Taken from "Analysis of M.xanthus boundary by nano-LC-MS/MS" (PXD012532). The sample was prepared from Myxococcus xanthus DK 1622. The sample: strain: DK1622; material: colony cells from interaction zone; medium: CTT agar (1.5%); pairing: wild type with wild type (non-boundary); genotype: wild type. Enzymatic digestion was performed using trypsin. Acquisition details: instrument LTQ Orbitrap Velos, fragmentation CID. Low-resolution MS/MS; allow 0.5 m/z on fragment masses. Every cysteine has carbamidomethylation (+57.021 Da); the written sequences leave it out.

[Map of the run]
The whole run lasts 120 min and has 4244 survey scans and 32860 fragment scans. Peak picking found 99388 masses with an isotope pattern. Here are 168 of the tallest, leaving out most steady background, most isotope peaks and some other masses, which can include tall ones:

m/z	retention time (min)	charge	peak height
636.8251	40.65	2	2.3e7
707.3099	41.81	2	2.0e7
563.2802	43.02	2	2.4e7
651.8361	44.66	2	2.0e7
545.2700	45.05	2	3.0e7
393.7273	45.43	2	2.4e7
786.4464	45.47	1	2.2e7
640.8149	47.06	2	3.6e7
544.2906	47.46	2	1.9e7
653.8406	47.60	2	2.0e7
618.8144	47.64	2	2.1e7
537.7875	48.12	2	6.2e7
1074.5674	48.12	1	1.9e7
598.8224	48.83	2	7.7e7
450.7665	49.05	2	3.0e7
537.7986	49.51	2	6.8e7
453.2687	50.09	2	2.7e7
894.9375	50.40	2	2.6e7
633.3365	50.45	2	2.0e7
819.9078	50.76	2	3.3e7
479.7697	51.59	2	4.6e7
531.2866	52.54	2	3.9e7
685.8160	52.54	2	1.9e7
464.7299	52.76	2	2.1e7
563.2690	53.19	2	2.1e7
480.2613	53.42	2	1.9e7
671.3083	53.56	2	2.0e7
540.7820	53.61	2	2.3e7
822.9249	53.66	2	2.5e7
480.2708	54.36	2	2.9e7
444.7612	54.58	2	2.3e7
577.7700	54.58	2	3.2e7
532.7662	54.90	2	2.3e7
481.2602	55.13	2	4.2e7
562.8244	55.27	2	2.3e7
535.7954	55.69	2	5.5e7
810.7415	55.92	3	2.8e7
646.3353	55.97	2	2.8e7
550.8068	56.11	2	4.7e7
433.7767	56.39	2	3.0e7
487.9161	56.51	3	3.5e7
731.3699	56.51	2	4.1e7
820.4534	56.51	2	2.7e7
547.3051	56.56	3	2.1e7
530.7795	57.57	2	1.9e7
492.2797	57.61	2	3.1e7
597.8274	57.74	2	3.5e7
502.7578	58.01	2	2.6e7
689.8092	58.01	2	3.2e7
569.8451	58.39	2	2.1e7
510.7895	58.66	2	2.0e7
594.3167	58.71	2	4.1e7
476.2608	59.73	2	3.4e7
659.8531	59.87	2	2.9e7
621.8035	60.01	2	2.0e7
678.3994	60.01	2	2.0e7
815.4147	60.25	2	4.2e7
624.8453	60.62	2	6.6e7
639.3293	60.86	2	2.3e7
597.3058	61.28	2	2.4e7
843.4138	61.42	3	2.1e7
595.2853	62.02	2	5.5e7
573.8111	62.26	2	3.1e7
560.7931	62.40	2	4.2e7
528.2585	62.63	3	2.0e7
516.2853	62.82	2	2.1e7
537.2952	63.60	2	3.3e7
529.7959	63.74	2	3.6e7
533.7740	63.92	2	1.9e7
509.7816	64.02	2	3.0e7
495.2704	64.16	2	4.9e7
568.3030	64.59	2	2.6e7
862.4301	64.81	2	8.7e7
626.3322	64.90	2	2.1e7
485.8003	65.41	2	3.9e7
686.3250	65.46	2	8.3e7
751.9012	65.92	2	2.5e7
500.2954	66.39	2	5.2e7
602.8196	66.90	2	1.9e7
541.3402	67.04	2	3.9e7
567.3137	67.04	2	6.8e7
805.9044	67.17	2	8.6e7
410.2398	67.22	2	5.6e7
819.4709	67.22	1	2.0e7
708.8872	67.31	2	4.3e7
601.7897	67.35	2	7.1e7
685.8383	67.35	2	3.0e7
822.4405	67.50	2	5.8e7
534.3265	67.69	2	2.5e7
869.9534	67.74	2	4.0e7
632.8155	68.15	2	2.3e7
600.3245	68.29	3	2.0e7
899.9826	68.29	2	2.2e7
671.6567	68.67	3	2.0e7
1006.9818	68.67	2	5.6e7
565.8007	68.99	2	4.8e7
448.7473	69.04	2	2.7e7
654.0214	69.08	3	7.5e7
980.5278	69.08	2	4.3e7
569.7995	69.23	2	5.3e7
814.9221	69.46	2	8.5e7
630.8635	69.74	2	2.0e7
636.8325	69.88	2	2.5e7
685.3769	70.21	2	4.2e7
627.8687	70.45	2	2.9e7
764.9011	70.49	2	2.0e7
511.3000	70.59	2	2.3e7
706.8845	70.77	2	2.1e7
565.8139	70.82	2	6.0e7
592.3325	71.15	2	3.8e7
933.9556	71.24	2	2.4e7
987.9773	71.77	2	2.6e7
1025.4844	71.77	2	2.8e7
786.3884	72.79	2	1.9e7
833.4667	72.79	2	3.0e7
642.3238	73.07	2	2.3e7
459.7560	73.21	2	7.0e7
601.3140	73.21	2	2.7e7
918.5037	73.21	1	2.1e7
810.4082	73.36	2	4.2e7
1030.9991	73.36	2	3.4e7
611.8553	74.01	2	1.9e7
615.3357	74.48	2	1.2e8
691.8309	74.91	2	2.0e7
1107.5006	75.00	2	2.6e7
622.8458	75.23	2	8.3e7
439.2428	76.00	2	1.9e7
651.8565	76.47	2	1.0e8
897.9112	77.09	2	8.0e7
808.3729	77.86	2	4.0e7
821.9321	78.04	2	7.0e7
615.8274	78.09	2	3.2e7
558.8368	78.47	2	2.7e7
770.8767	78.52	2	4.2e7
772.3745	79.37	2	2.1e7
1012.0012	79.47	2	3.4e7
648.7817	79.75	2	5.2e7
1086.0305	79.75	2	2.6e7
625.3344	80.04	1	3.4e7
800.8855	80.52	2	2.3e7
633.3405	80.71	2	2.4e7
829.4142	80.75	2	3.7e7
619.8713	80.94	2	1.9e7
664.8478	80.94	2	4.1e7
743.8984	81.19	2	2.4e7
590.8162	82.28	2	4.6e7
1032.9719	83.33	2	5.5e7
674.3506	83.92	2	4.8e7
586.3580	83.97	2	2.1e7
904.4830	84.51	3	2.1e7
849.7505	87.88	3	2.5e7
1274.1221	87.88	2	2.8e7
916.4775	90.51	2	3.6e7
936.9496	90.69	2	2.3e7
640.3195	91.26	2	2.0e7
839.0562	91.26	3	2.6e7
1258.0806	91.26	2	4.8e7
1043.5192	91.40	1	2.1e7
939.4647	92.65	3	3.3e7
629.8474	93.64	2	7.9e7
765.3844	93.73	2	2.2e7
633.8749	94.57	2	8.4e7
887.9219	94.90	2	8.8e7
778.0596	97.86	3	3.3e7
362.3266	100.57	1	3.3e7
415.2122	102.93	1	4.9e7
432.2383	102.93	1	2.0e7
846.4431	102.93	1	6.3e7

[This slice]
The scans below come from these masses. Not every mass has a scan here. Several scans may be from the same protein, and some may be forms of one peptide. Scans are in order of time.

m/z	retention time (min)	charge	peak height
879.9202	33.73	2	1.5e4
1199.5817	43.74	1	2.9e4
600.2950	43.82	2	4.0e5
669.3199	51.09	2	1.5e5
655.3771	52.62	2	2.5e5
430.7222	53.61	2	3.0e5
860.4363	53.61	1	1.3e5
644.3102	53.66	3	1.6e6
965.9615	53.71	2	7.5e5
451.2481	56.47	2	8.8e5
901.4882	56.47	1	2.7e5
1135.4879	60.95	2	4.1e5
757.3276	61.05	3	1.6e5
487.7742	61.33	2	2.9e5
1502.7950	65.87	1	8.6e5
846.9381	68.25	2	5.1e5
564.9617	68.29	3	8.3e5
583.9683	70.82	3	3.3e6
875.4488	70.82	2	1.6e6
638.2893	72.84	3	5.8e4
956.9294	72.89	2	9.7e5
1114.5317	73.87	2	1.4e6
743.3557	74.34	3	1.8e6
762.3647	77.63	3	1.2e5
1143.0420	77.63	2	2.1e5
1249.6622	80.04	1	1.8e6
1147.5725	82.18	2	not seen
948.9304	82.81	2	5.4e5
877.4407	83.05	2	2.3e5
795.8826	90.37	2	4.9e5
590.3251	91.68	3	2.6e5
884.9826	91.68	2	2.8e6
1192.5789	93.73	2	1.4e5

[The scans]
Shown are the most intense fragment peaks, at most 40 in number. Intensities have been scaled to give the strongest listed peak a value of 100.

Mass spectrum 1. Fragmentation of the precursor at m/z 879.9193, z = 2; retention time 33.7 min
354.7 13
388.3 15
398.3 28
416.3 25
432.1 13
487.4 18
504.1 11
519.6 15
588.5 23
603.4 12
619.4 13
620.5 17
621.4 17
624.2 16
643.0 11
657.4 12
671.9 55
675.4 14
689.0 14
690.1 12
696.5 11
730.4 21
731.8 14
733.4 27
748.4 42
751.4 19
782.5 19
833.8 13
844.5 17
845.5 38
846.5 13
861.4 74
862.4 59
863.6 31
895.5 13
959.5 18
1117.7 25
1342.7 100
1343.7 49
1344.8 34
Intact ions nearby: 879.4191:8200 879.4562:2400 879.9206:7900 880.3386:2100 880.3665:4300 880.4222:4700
Identified fragments: nothing assigned
Proposed sequence: none found

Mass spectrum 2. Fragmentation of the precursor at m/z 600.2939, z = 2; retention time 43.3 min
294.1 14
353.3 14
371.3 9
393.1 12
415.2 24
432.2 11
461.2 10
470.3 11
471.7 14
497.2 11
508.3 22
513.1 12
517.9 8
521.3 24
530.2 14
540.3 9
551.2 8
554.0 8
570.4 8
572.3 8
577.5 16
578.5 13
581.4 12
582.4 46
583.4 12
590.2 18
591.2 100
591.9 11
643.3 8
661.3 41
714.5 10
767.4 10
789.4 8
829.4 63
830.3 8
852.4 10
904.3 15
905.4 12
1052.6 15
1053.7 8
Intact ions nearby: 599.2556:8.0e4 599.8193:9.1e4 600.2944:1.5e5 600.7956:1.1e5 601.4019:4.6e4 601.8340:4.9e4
Identified fragments:
ion	m/z
y6	661.3
y8	829.4
y8++	415.2
y9++	471.7
b3	371.3
y6-H2O	643.3
y10-H2O	1052.6
b3-H2O	353.3
b5-H2O	521.3
parent-H2O++	591.2
y8 isotope	830.3
y10-H2O isotope	1053.7
Proposed sequence: EQLPAPCTGAR
Estimated confidence: 90%

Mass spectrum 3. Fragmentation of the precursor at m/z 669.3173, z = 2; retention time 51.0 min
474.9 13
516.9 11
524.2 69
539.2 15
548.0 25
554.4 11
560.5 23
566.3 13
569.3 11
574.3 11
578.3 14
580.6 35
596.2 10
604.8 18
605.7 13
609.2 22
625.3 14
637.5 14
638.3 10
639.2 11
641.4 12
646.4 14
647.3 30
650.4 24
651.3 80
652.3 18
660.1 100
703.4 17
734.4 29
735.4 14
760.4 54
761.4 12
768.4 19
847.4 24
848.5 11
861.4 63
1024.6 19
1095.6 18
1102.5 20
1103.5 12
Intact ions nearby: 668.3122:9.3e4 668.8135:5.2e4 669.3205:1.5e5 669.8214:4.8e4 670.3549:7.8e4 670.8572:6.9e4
Identified fragments:
ion	m/z
y6	646.4
y7	703.4
y8	760.4
y9	861.4
y10	1024.6
y11	1095.6
y12++	604.8
b5	578.3
parent-H2O++	660.1
y8 isotope	761.4
Proposed sequence: ELAYTGGDVDAAR
Estimated confidence: 99%

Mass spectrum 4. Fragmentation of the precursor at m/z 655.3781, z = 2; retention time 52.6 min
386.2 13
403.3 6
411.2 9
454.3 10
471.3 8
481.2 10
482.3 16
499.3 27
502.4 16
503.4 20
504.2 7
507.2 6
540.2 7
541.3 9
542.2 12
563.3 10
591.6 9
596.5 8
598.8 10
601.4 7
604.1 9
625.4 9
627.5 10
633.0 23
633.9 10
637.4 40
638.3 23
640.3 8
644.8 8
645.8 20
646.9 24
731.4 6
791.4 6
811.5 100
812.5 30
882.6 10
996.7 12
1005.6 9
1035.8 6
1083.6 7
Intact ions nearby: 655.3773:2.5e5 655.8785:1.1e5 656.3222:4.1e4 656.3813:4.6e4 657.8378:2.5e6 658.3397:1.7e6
Identified fragments:
ion	m/z
y4	403.3
y5	502.4
y6	601.4
y8	811.5
y9	882.6
y10	996.7
y11++	563.3
b5	499.3
b10	1035.8
y4-NH3	386.2
b4-NH3	411.2
b5-H2O	481.2
b5-NH3	482.3
b8-NH3	791.4
a5	471.3
y8 isotope	812.5
Proposed sequence: IAENAPLVVQGAK
Estimated confidence: 99%

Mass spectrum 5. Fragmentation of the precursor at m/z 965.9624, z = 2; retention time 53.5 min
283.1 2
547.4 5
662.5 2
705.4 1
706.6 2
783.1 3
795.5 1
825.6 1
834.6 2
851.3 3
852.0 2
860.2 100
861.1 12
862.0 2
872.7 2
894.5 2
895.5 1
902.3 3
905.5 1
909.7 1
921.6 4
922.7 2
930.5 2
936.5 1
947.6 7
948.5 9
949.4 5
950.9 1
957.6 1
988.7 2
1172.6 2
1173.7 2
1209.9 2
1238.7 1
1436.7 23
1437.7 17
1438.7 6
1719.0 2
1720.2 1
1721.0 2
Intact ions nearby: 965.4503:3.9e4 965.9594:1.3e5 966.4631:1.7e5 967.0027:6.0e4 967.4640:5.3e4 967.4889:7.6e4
Identified fragments:
ion	m/z
y4	547.4
y5	662.5
y11	1436.7
y12++	783.1
y14	1719.0
y14++	860.2
y14-H2O++	851.3
y11 isotope	1437.7
y14 isotope	1720.2
Proposed sequence: LVPGKPTSYYYDNEER
Estimated confidence: 99%

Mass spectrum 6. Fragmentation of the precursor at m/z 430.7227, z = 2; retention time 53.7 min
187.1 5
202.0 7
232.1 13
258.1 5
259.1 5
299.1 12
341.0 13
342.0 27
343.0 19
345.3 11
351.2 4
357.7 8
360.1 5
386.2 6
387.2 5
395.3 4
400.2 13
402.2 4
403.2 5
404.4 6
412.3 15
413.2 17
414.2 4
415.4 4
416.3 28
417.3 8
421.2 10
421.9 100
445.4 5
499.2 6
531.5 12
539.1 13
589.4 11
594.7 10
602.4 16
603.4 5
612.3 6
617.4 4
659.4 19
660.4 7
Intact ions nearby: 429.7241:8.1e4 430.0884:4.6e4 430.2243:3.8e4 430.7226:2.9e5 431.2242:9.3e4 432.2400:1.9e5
Identified fragments:
ion	m/z
y2	232.1
y3	345.3
y4	416.3
y5	602.4
y6	659.4
b2	202.0
b3	259.1
b4	445.4
b5-NH3	499.2
b6-NH3	612.3
parent-H2O++	421.9
y4 isotope	417.3
y5 isotope	603.4
y6 isotope	660.4
Proposed sequence: SNGWAIGR
Estimated confidence: 99%

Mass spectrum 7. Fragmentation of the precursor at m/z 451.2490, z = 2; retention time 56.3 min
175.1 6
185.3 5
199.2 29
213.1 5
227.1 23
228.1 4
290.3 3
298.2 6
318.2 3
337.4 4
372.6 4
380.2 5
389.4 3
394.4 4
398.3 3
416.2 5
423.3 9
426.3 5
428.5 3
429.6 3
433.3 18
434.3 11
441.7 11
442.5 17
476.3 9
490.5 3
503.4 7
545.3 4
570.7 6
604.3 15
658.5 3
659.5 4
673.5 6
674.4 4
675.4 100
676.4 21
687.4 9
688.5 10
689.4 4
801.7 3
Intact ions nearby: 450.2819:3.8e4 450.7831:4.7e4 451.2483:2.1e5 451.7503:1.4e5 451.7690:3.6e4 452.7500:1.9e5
Identified fragments:
ion	m/z
y1	175.1
y2	290.3
y3	476.3
y4	604.3
y5	675.4
b2	227.1
b3	298.2
b4	426.3
a2	199.2
a4	398.3
parent-H2O++	442.5
y5 isotope	676.4
Proposed sequence: LIAQWDR
Estimated confidence: 99%

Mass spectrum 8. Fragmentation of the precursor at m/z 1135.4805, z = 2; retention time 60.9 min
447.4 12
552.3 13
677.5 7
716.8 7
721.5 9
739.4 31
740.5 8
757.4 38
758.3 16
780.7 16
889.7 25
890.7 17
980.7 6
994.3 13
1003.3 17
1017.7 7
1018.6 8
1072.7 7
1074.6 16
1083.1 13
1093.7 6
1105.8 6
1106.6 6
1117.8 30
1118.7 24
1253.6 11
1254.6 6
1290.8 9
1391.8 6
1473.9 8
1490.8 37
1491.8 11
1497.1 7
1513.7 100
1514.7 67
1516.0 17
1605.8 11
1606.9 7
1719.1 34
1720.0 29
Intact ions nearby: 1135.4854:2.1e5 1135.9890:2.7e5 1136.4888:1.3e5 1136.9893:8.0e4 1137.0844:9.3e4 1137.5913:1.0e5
Identified fragments:
ion	m/z
y5	552.3
y7	780.7
y9	980.7
y12	1253.6
y14	1513.7
b7	757.4
b9	1017.7
b10	1074.6
b12	1290.8
b13	1391.8
b14	1490.8
b15	1605.8
b16	1719.1
b19++	1003.3
b20++	1083.1
y4-H2O	447.4
b7-H2O	739.4
b19-H2O++	994.3
b7-H2O isotope	740.5
b7 isotope	758.3
y12 isotope	1254.6
b14 isotope	1491.8
y14 isotope	1514.7
b15 isotope	1606.9
b16 isotope	1720.0
Proposed sequence: CTGHTTVPYGTDTVDISQACS
Estimated confidence: 99%

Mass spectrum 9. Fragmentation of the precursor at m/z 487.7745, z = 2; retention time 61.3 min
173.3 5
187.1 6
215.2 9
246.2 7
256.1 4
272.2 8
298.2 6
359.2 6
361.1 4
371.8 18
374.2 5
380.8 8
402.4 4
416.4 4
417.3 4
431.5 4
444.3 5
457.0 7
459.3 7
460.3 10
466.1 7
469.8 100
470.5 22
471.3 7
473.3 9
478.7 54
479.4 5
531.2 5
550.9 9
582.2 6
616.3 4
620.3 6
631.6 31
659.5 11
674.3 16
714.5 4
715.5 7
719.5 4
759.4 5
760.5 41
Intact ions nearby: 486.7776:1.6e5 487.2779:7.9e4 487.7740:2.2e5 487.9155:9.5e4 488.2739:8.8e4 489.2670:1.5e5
Identified fragments:
ion	m/z
y2	246.2
y3	359.2
y4	473.3
y5	659.5
y6	760.5
y6++	380.8
b2	215.2
b5	616.3
y6-H2O++	371.8
b3-H2O	298.2
a2	187.1
parent-H2O++	478.7
Proposed sequence: LTTWNIAR
Estimated confidence: 99%

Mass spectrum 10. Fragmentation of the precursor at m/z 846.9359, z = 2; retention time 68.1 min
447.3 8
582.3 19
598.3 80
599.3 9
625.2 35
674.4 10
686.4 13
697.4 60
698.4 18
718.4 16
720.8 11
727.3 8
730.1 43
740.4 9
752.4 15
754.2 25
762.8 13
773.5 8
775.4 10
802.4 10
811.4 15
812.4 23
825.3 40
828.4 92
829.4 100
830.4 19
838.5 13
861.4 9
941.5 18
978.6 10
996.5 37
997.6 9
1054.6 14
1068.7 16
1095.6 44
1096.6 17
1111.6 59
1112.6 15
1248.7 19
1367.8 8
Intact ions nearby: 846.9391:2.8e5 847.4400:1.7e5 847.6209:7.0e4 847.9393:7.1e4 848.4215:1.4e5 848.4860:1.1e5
Identified fragments:
ion	m/z
y5	598.3
y6	697.4
y7	812.4
y8	941.5
y9	1054.6
y10	1111.6
y11	1248.7
y11++	625.2
y13++	730.1
y14++	773.5
b5	582.3
b7	752.4
b9	996.5
b10	1095.6
y5 isotope	599.3
y6 isotope	698.4
b9 isotope	997.6
b10 isotope	1096.6
y10 isotope	1112.6
Proposed sequence: FSPLHGLEDVPQTPR
Estimated confidence: 99%

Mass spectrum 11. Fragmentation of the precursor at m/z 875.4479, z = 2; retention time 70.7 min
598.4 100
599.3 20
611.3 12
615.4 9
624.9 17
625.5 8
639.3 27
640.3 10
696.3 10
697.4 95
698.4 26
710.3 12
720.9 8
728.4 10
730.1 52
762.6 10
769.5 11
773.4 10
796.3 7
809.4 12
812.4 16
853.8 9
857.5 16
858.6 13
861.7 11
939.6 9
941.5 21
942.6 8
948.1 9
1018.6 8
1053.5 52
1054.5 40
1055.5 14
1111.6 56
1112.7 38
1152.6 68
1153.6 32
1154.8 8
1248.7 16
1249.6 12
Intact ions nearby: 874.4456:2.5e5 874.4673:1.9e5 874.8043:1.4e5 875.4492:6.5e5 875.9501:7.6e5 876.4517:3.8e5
Relative to scan 10, the neutral mass is about 57.02 Da heavier. Shared peaks include scan 10's y7, y8, y9, y10, y11, y11++, y13++ and y14++. Shifted by that mass: that scan's b5 to 639.3 (b6 here), b7 to 809.4 (b8 here), b9 to 1053.5 (b10 here), b10 to 1152.6 (b11 here).
Identified fragments:
ion	m/z
y5	598.4
y6	697.4
y7	812.4
y8	941.5
y9	1054.5
y10	1111.6
y11	1248.7
y11++	624.9
y13++	730.1
y14++	773.4
b6	639.3
b7	696.3
b8	809.4
b10	1053.5
b11	1152.6
b12++	625.5
y13-H2O++	720.9
a6	611.3
y5 isotope	599.3
b6 isotope	640.3
y6 isotope	698.4
y8 isotope	942.6
y9 isotope	1055.5
y10 isotope	1112.7
b11 isotope	1153.6
Proposed sequence: GFSPLHGLEDVPQTPR
Estimated confidence: 99%

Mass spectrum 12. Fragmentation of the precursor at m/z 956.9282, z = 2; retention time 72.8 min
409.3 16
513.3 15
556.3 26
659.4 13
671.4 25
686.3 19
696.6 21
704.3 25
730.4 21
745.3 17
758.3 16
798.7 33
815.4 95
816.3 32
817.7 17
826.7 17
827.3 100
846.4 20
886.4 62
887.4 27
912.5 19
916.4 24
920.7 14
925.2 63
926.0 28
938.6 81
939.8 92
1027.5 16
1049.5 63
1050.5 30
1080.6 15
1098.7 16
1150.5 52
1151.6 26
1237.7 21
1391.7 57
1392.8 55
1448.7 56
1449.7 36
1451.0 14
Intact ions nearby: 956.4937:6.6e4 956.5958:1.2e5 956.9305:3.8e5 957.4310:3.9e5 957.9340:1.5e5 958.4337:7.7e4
Identified fragments:
ion	m/z
y3	409.3
y4	556.3
y5	671.4
y6	758.3
y7	815.4
y8	886.4
y9	1049.5
y10	1150.5
y11	1237.7
y13	1391.7
y13++	696.6
y14	1448.7
y15++	798.7
y16++	827.3
b10	1027.5
b8-H2O	745.3
b9-H2O	846.4
b11-H2O	1080.6
y7 isotope	816.3
y8 isotope	887.4
y9 isotope	1050.5
y10 isotope	1151.6
y13 isotope	1392.8
y14 isotope	1449.7
Proposed sequence: FLGM(+15.99)GPGSTYAGSDFAYR
Estimated confidence: 99%

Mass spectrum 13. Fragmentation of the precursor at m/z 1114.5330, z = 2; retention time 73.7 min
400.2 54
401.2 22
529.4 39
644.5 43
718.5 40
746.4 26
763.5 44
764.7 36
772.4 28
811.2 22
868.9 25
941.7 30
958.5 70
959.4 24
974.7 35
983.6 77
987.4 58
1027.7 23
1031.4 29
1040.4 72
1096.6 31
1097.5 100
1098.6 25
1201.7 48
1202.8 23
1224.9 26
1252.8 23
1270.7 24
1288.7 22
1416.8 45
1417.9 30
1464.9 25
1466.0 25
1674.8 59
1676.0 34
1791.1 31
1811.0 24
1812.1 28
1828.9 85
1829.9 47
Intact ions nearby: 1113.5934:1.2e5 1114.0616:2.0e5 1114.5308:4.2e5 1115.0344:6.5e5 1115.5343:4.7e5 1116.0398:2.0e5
Identified fragments:
ion	m/z
y4	400.2
y5	529.4
y6	644.5
y7	772.4
y8	958.5
y10	1201.7
y12	1416.8
y15	1674.8
b10	1027.7
b12	1270.7
b16	1828.9
b12-H2O	1252.8
b16-H2O	1811.0
y8 isotope	959.4
y10 isotope	1202.8
y12 isotope	1417.9
y15 isotope	1676.0
b16-H2O isotope	1812.1
b16 isotope	1829.9
Proposed sequence: LVLLDGSNSQNEWQDEPGAR
Estimated confidence: 90%

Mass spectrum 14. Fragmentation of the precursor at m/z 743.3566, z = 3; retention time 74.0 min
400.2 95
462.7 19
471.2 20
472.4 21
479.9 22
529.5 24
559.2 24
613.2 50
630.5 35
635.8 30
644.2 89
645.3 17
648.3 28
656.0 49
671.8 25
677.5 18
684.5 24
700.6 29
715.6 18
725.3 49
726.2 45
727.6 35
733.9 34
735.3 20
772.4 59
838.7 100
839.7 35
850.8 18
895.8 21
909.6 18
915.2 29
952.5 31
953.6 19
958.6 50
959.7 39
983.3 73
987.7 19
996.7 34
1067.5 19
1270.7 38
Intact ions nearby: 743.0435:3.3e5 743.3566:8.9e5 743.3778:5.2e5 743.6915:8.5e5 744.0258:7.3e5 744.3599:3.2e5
The same neutral mass as scan 13, in a different charge state and at about the same time. Recurring here: that scan's b12, y4, y5, y6, y7 and y8.
Identified fragments:
ion	m/z
y4	400.2
y5	529.5
y6	644.2
y7	772.4
y8	958.6
y8++	479.9
y16++	895.8
b12	1270.7
b12++	635.8
b15++	850.8
b16++	915.2
y6 isotope	645.3
y8 isotope	959.7
Proposed sequence: LVLLDGSNSQNEWQDEPGAR
Estimated confidence: 90%

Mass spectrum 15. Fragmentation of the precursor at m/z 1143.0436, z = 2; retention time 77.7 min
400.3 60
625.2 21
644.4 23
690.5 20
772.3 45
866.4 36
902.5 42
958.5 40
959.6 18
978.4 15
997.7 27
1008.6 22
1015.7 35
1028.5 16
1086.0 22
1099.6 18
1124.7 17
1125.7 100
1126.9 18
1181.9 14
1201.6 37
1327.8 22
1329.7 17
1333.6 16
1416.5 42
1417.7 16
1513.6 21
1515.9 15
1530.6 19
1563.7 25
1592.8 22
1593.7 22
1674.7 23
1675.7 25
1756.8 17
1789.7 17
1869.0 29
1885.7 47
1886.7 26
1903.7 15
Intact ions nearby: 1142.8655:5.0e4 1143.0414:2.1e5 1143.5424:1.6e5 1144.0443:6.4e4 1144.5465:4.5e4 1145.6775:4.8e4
Against scan 13, the neutral mass is about 57.02 Da heavier. Shared peaks include scan 13's y4, y6, y7, y8, y10, y12 and y15. Moved by the same mass: that scan's b12 to 1327.8 (b13 here), b16 to 1885.7 (b17 here).
Identified fragments:
ion	m/z
y4	400.3
y6	644.4
y7	772.3
y8	958.5
y10	1201.6
y11	1329.7
y12	1416.5
y13	1530.6
y15	1674.7
y16	1789.7
y18++	1008.6
b13	1327.8
b16	1756.8
b17	1885.7
b17-NH3	1869.0
b14 or y13-NH3	1513.6
y8 isotope	959.6
y15 isotope	1675.7
b17 isotope	1886.7
Proposed sequence: GLVLLDGSNSQNEWQDEPGAR
Estimated confidence: 99%

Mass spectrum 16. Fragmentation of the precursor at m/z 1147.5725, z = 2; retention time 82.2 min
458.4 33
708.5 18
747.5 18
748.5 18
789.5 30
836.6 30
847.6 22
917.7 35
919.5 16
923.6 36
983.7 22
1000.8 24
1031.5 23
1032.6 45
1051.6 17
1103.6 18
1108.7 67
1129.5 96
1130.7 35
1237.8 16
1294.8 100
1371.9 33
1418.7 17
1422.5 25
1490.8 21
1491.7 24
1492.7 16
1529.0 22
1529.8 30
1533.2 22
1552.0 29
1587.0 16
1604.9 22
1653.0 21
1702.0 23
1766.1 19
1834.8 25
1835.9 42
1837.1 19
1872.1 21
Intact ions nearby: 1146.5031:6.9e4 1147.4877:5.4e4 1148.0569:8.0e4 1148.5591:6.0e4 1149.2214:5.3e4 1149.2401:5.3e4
Identified fragments:
ion	m/z
y6	708.5
y8	836.6
y9	923.6
y11	1051.6
y12	1108.7
y13	1237.8
y14	1294.8
y16	1552.0
y17	1653.0
y18	1766.1
b9	1000.8
b14	1371.9
b17	1587.0
b18	1702.0
b20	1872.1
b9-NH3	983.7
Proposed sequence: LNAVMLTEQGEGGASGADGLFTR
Estimated confidence: 90%

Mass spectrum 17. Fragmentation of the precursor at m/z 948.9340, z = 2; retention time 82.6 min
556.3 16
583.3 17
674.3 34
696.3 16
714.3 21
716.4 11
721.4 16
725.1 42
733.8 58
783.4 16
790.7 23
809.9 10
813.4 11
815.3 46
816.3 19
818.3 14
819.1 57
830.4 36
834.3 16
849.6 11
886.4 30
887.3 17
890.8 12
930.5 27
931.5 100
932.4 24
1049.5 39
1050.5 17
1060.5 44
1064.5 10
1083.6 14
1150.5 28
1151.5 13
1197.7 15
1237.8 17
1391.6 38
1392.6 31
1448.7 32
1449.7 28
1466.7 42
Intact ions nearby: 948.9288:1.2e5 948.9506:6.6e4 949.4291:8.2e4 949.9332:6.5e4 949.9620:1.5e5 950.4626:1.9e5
Compared with scan 12, the neutral mass is about 15.99 Da lighter. The peaks in common include that scan's y4, y7, y8, y9, y10, y13, y13++ and y14. Shifted by that mass, divided by the ion's charge: that scan's y15++ to 790.7, y16++ to 819.1.
Identified fragments:
ion	m/z
y4	556.3
y7	815.3
y8	886.4
y9	1049.5
y10	1150.5
y13	1391.6
y13++	696.3
y14	1448.7
y14++	725.1
y15++	790.7
y16++	819.1
y16-H2O++	809.9
b9-H2O	830.4
b11-H2O	1064.5
y7 isotope	816.3
y8 isotope	887.3
y9 isotope	1050.5
y10 isotope	1151.5
y13 isotope	1392.6
y14 isotope	1449.7
Proposed sequence: FLGMGPGSTYAGSDFAYR
Estimated confidence: 99%

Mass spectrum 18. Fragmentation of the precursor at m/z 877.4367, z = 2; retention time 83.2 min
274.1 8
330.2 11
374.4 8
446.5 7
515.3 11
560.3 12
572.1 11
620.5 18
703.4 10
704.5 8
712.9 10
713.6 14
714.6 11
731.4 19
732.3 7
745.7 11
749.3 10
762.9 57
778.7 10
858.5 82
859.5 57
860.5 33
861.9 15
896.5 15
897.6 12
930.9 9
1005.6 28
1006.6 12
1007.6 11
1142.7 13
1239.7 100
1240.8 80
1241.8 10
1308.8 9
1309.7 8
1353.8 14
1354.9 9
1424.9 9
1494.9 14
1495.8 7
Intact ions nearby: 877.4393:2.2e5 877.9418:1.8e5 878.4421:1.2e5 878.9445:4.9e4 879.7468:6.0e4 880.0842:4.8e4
Identified fragments:
ion	m/z
y4	446.5
y7	858.5
y8	1005.6
y9	1142.7
y9++	572.1
y10	1239.7
y10++	620.5
y11	1353.8
y12	1424.9
y12++	712.9
y13++	762.9
b3	330.2
b5	515.3
b7	749.3
b8	896.5
b11	1308.8
b13	1494.9
b7-H2O	731.4
y7 isotope	859.5
y8 isotope	1006.6
y10 isotope	1240.8
b11 isotope	1309.7
y11 isotope	1354.9
b13 isotope	1495.8
Proposed sequence: MVVANPHFPWEGELK
Estimated confidence: 99%

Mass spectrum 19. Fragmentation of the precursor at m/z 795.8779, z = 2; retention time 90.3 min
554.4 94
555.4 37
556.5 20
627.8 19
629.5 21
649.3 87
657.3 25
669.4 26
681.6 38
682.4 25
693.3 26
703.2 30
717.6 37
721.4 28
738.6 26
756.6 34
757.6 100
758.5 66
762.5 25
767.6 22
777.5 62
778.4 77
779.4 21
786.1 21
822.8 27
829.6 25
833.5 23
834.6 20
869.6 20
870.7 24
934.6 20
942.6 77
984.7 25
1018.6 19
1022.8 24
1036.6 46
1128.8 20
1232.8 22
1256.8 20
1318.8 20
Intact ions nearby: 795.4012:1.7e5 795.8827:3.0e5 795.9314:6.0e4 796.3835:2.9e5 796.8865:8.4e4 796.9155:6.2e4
Identified fragments:
ion	m/z
y5	649.3
y6	762.5
y7	833.5
y8	934.6
b7	657.3
b9	829.6
b10	942.6
b11	1128.8
b12	1256.8
y9-NH3	1018.6
Proposed sequence: QGADLATTAIWQQMG
Estimated confidence: 99%

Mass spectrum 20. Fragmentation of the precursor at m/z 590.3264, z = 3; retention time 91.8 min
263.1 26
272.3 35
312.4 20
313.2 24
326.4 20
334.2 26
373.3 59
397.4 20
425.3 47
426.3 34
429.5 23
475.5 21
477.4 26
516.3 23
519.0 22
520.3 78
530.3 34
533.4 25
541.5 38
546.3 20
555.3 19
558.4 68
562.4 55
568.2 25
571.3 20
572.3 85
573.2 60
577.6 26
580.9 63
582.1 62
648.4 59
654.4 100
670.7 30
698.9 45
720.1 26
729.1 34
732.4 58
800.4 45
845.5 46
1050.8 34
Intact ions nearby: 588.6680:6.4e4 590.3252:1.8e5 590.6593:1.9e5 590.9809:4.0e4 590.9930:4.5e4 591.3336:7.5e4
Identified fragments:
ion	m/z
y2	272.3
y3	373.3
y4	520.3
y5	648.4
y10++	558.4
y13++	729.1
b4	313.2
b6	541.5
b7	654.4
b11	1050.8
b14++	698.9
y13-H2O++	720.1
Proposed sequence: AGLALDLPLGEAQFTPR
Estimated confidence: 99%

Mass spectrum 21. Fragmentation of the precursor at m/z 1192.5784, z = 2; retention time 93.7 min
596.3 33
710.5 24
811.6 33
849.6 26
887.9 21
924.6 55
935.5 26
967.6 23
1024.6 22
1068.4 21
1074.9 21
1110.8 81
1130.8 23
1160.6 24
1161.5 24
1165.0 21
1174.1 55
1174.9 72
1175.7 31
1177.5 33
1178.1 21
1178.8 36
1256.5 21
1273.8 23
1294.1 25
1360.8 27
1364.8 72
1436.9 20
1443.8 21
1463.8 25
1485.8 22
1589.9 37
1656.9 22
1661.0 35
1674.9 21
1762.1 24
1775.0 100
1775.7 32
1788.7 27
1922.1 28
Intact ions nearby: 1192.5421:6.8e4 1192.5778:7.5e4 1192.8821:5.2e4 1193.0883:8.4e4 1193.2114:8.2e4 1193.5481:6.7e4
Identified fragments:
ion	m/z
y6	596.3
y7	710.5
y8	811.6
y9	924.6
y10	1110.8
y11	1273.8
y12	1360.8
y14	1589.9
y15	1661.0
y16	1775.0
y16++	887.9
y17	1922.1
b9	1024.6
b14	1674.9
b15	1788.7
b11-H2O	1256.5
b12-NH3	1443.8
b14-H2O	1656.9
Proposed sequence: TDFVFNANDSYWLTNPAAPLK
Estimated confidence: 99%

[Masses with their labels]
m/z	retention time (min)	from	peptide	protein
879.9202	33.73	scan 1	unknown	-
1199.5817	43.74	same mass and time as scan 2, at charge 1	EQLPAPCTGAR	Penicillin acylase family protein (Q1D8A6)
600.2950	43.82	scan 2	EQLPAPCTGAR	Penicillin acylase family protein (Q1D8A6)
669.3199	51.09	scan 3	ELAYTGGDVDAAR	Enoyl-CoA hydratase/isomerase family protein (Q1D045)
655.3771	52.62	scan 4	IAENAPLVVQGAK	Enoyl-CoA hydratase/isomerase family protein (Q1D045)
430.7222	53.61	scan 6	SNGWAIGR	Penicillin acylase family protein (Q1D8A6)
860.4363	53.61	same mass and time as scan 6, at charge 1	SNGWAIGR	Penicillin acylase family protein (Q1D8A6)
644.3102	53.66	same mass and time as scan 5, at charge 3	LVPGKPTSYYYDNEER	Penicillin acylase family protein (Q1D8A6)
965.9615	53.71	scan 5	LVPGKPTSYYYDNEER	Penicillin acylase family protein (Q1D8A6)
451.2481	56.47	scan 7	LIAQWDR	Penicillin acylase family protein (Q1D8A6)
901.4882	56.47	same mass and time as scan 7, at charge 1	LIAQWDR	Penicillin acylase family protein (Q1D8A6)
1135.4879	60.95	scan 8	CTGHTTVPYGTDTVDISQACS	Penicillin acylase family protein (Q1D8A6)
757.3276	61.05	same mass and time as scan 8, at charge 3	CTGHTTVPYGTDTVDISQACS	Penicillin acylase family protein (Q1D8A6)
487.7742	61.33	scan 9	LTTWNIAR	Penicillin acylase family protein (Q1D8A6)
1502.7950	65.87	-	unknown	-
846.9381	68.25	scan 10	FSPLHGLEDVPQTPR	Penicillin acylase family protein (Q1D8A6)
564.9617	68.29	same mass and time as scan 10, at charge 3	FSPLHGLEDVPQTPR	Penicillin acylase family protein (Q1D8A6)
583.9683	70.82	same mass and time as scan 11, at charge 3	GFSPLHGLEDVPQTPR	Penicillin acylase family protein (Q1D8A6)
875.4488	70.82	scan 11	GFSPLHGLEDVPQTPR	Penicillin acylase family protein (Q1D8A6)
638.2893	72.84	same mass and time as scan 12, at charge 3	FLGM(+15.99)GPGSTYAGSDFAYR	Penicillin acylase family protein (Q1D8A6)
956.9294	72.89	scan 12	FLGM(+15.99)GPGSTYAGSDFAYR	Penicillin acylase family protein (Q1D8A6)
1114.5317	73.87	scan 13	LVLLDGSNSQNEWQDEPGAR	Penicillin acylase family protein (Q1D8A6)
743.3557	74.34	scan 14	LVLLDGSNSQNEWQDEPGAR	Penicillin acylase family protein (Q1D8A6)
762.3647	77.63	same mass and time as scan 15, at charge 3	GLVLLDGSNSQNEWQDEPGAR	Penicillin acylase family protein (Q1D8A6)
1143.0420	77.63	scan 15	GLVLLDGSNSQNEWQDEPGAR	Penicillin acylase family protein (Q1D8A6)
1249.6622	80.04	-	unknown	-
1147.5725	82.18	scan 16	LNAVMLTEQGEGGASGADGLFTR	Penicillin acylase family protein (Q1D8A6)
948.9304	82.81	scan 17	FLGMGPGSTYAGSDFAYR	Penicillin acylase family protein (Q1D8A6)
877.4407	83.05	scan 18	MVVANPHFPWEGELK	Penicillin acylase family protein (Q1D8A6)
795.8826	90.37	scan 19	QGADLATTAIWQQMG	Penicillin acylase family protein (Q1D8A6)
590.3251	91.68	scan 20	AGLALDLPLGEAQFTPR	Penicillin acylase family protein (Q1D8A6)
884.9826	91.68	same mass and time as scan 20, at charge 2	AGLALDLPLGEAQFTPR	Penicillin acylase family protein (Q1D8A6)
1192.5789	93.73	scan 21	TDFVFNANDSYWLTNPAAPLK	Penicillin acylase family protein (Q1D8A6)

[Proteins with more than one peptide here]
- Scans 2, 5, 6, 7, 8, 9, 10, 11, 12, 13, 14, 15, 16, 17, 18, 19, 20 and 21: 16 peptides of Penicillin acylase family protein (MXAN_2906, Q1D8A6). These scans cover residues 93-110, 150-160, 223-230, 239-253, 305-320, 436-478, 494-530, 533-555, 581-608 and 680-696 of its 823 residues.
- Scans 3 and 4: 2 peptides of Enoyl-CoA hydratase/isomerase family protein (MXAN_5841, Q1D045). These scans cover residues 174-186 and 214-226 of its 275 residues.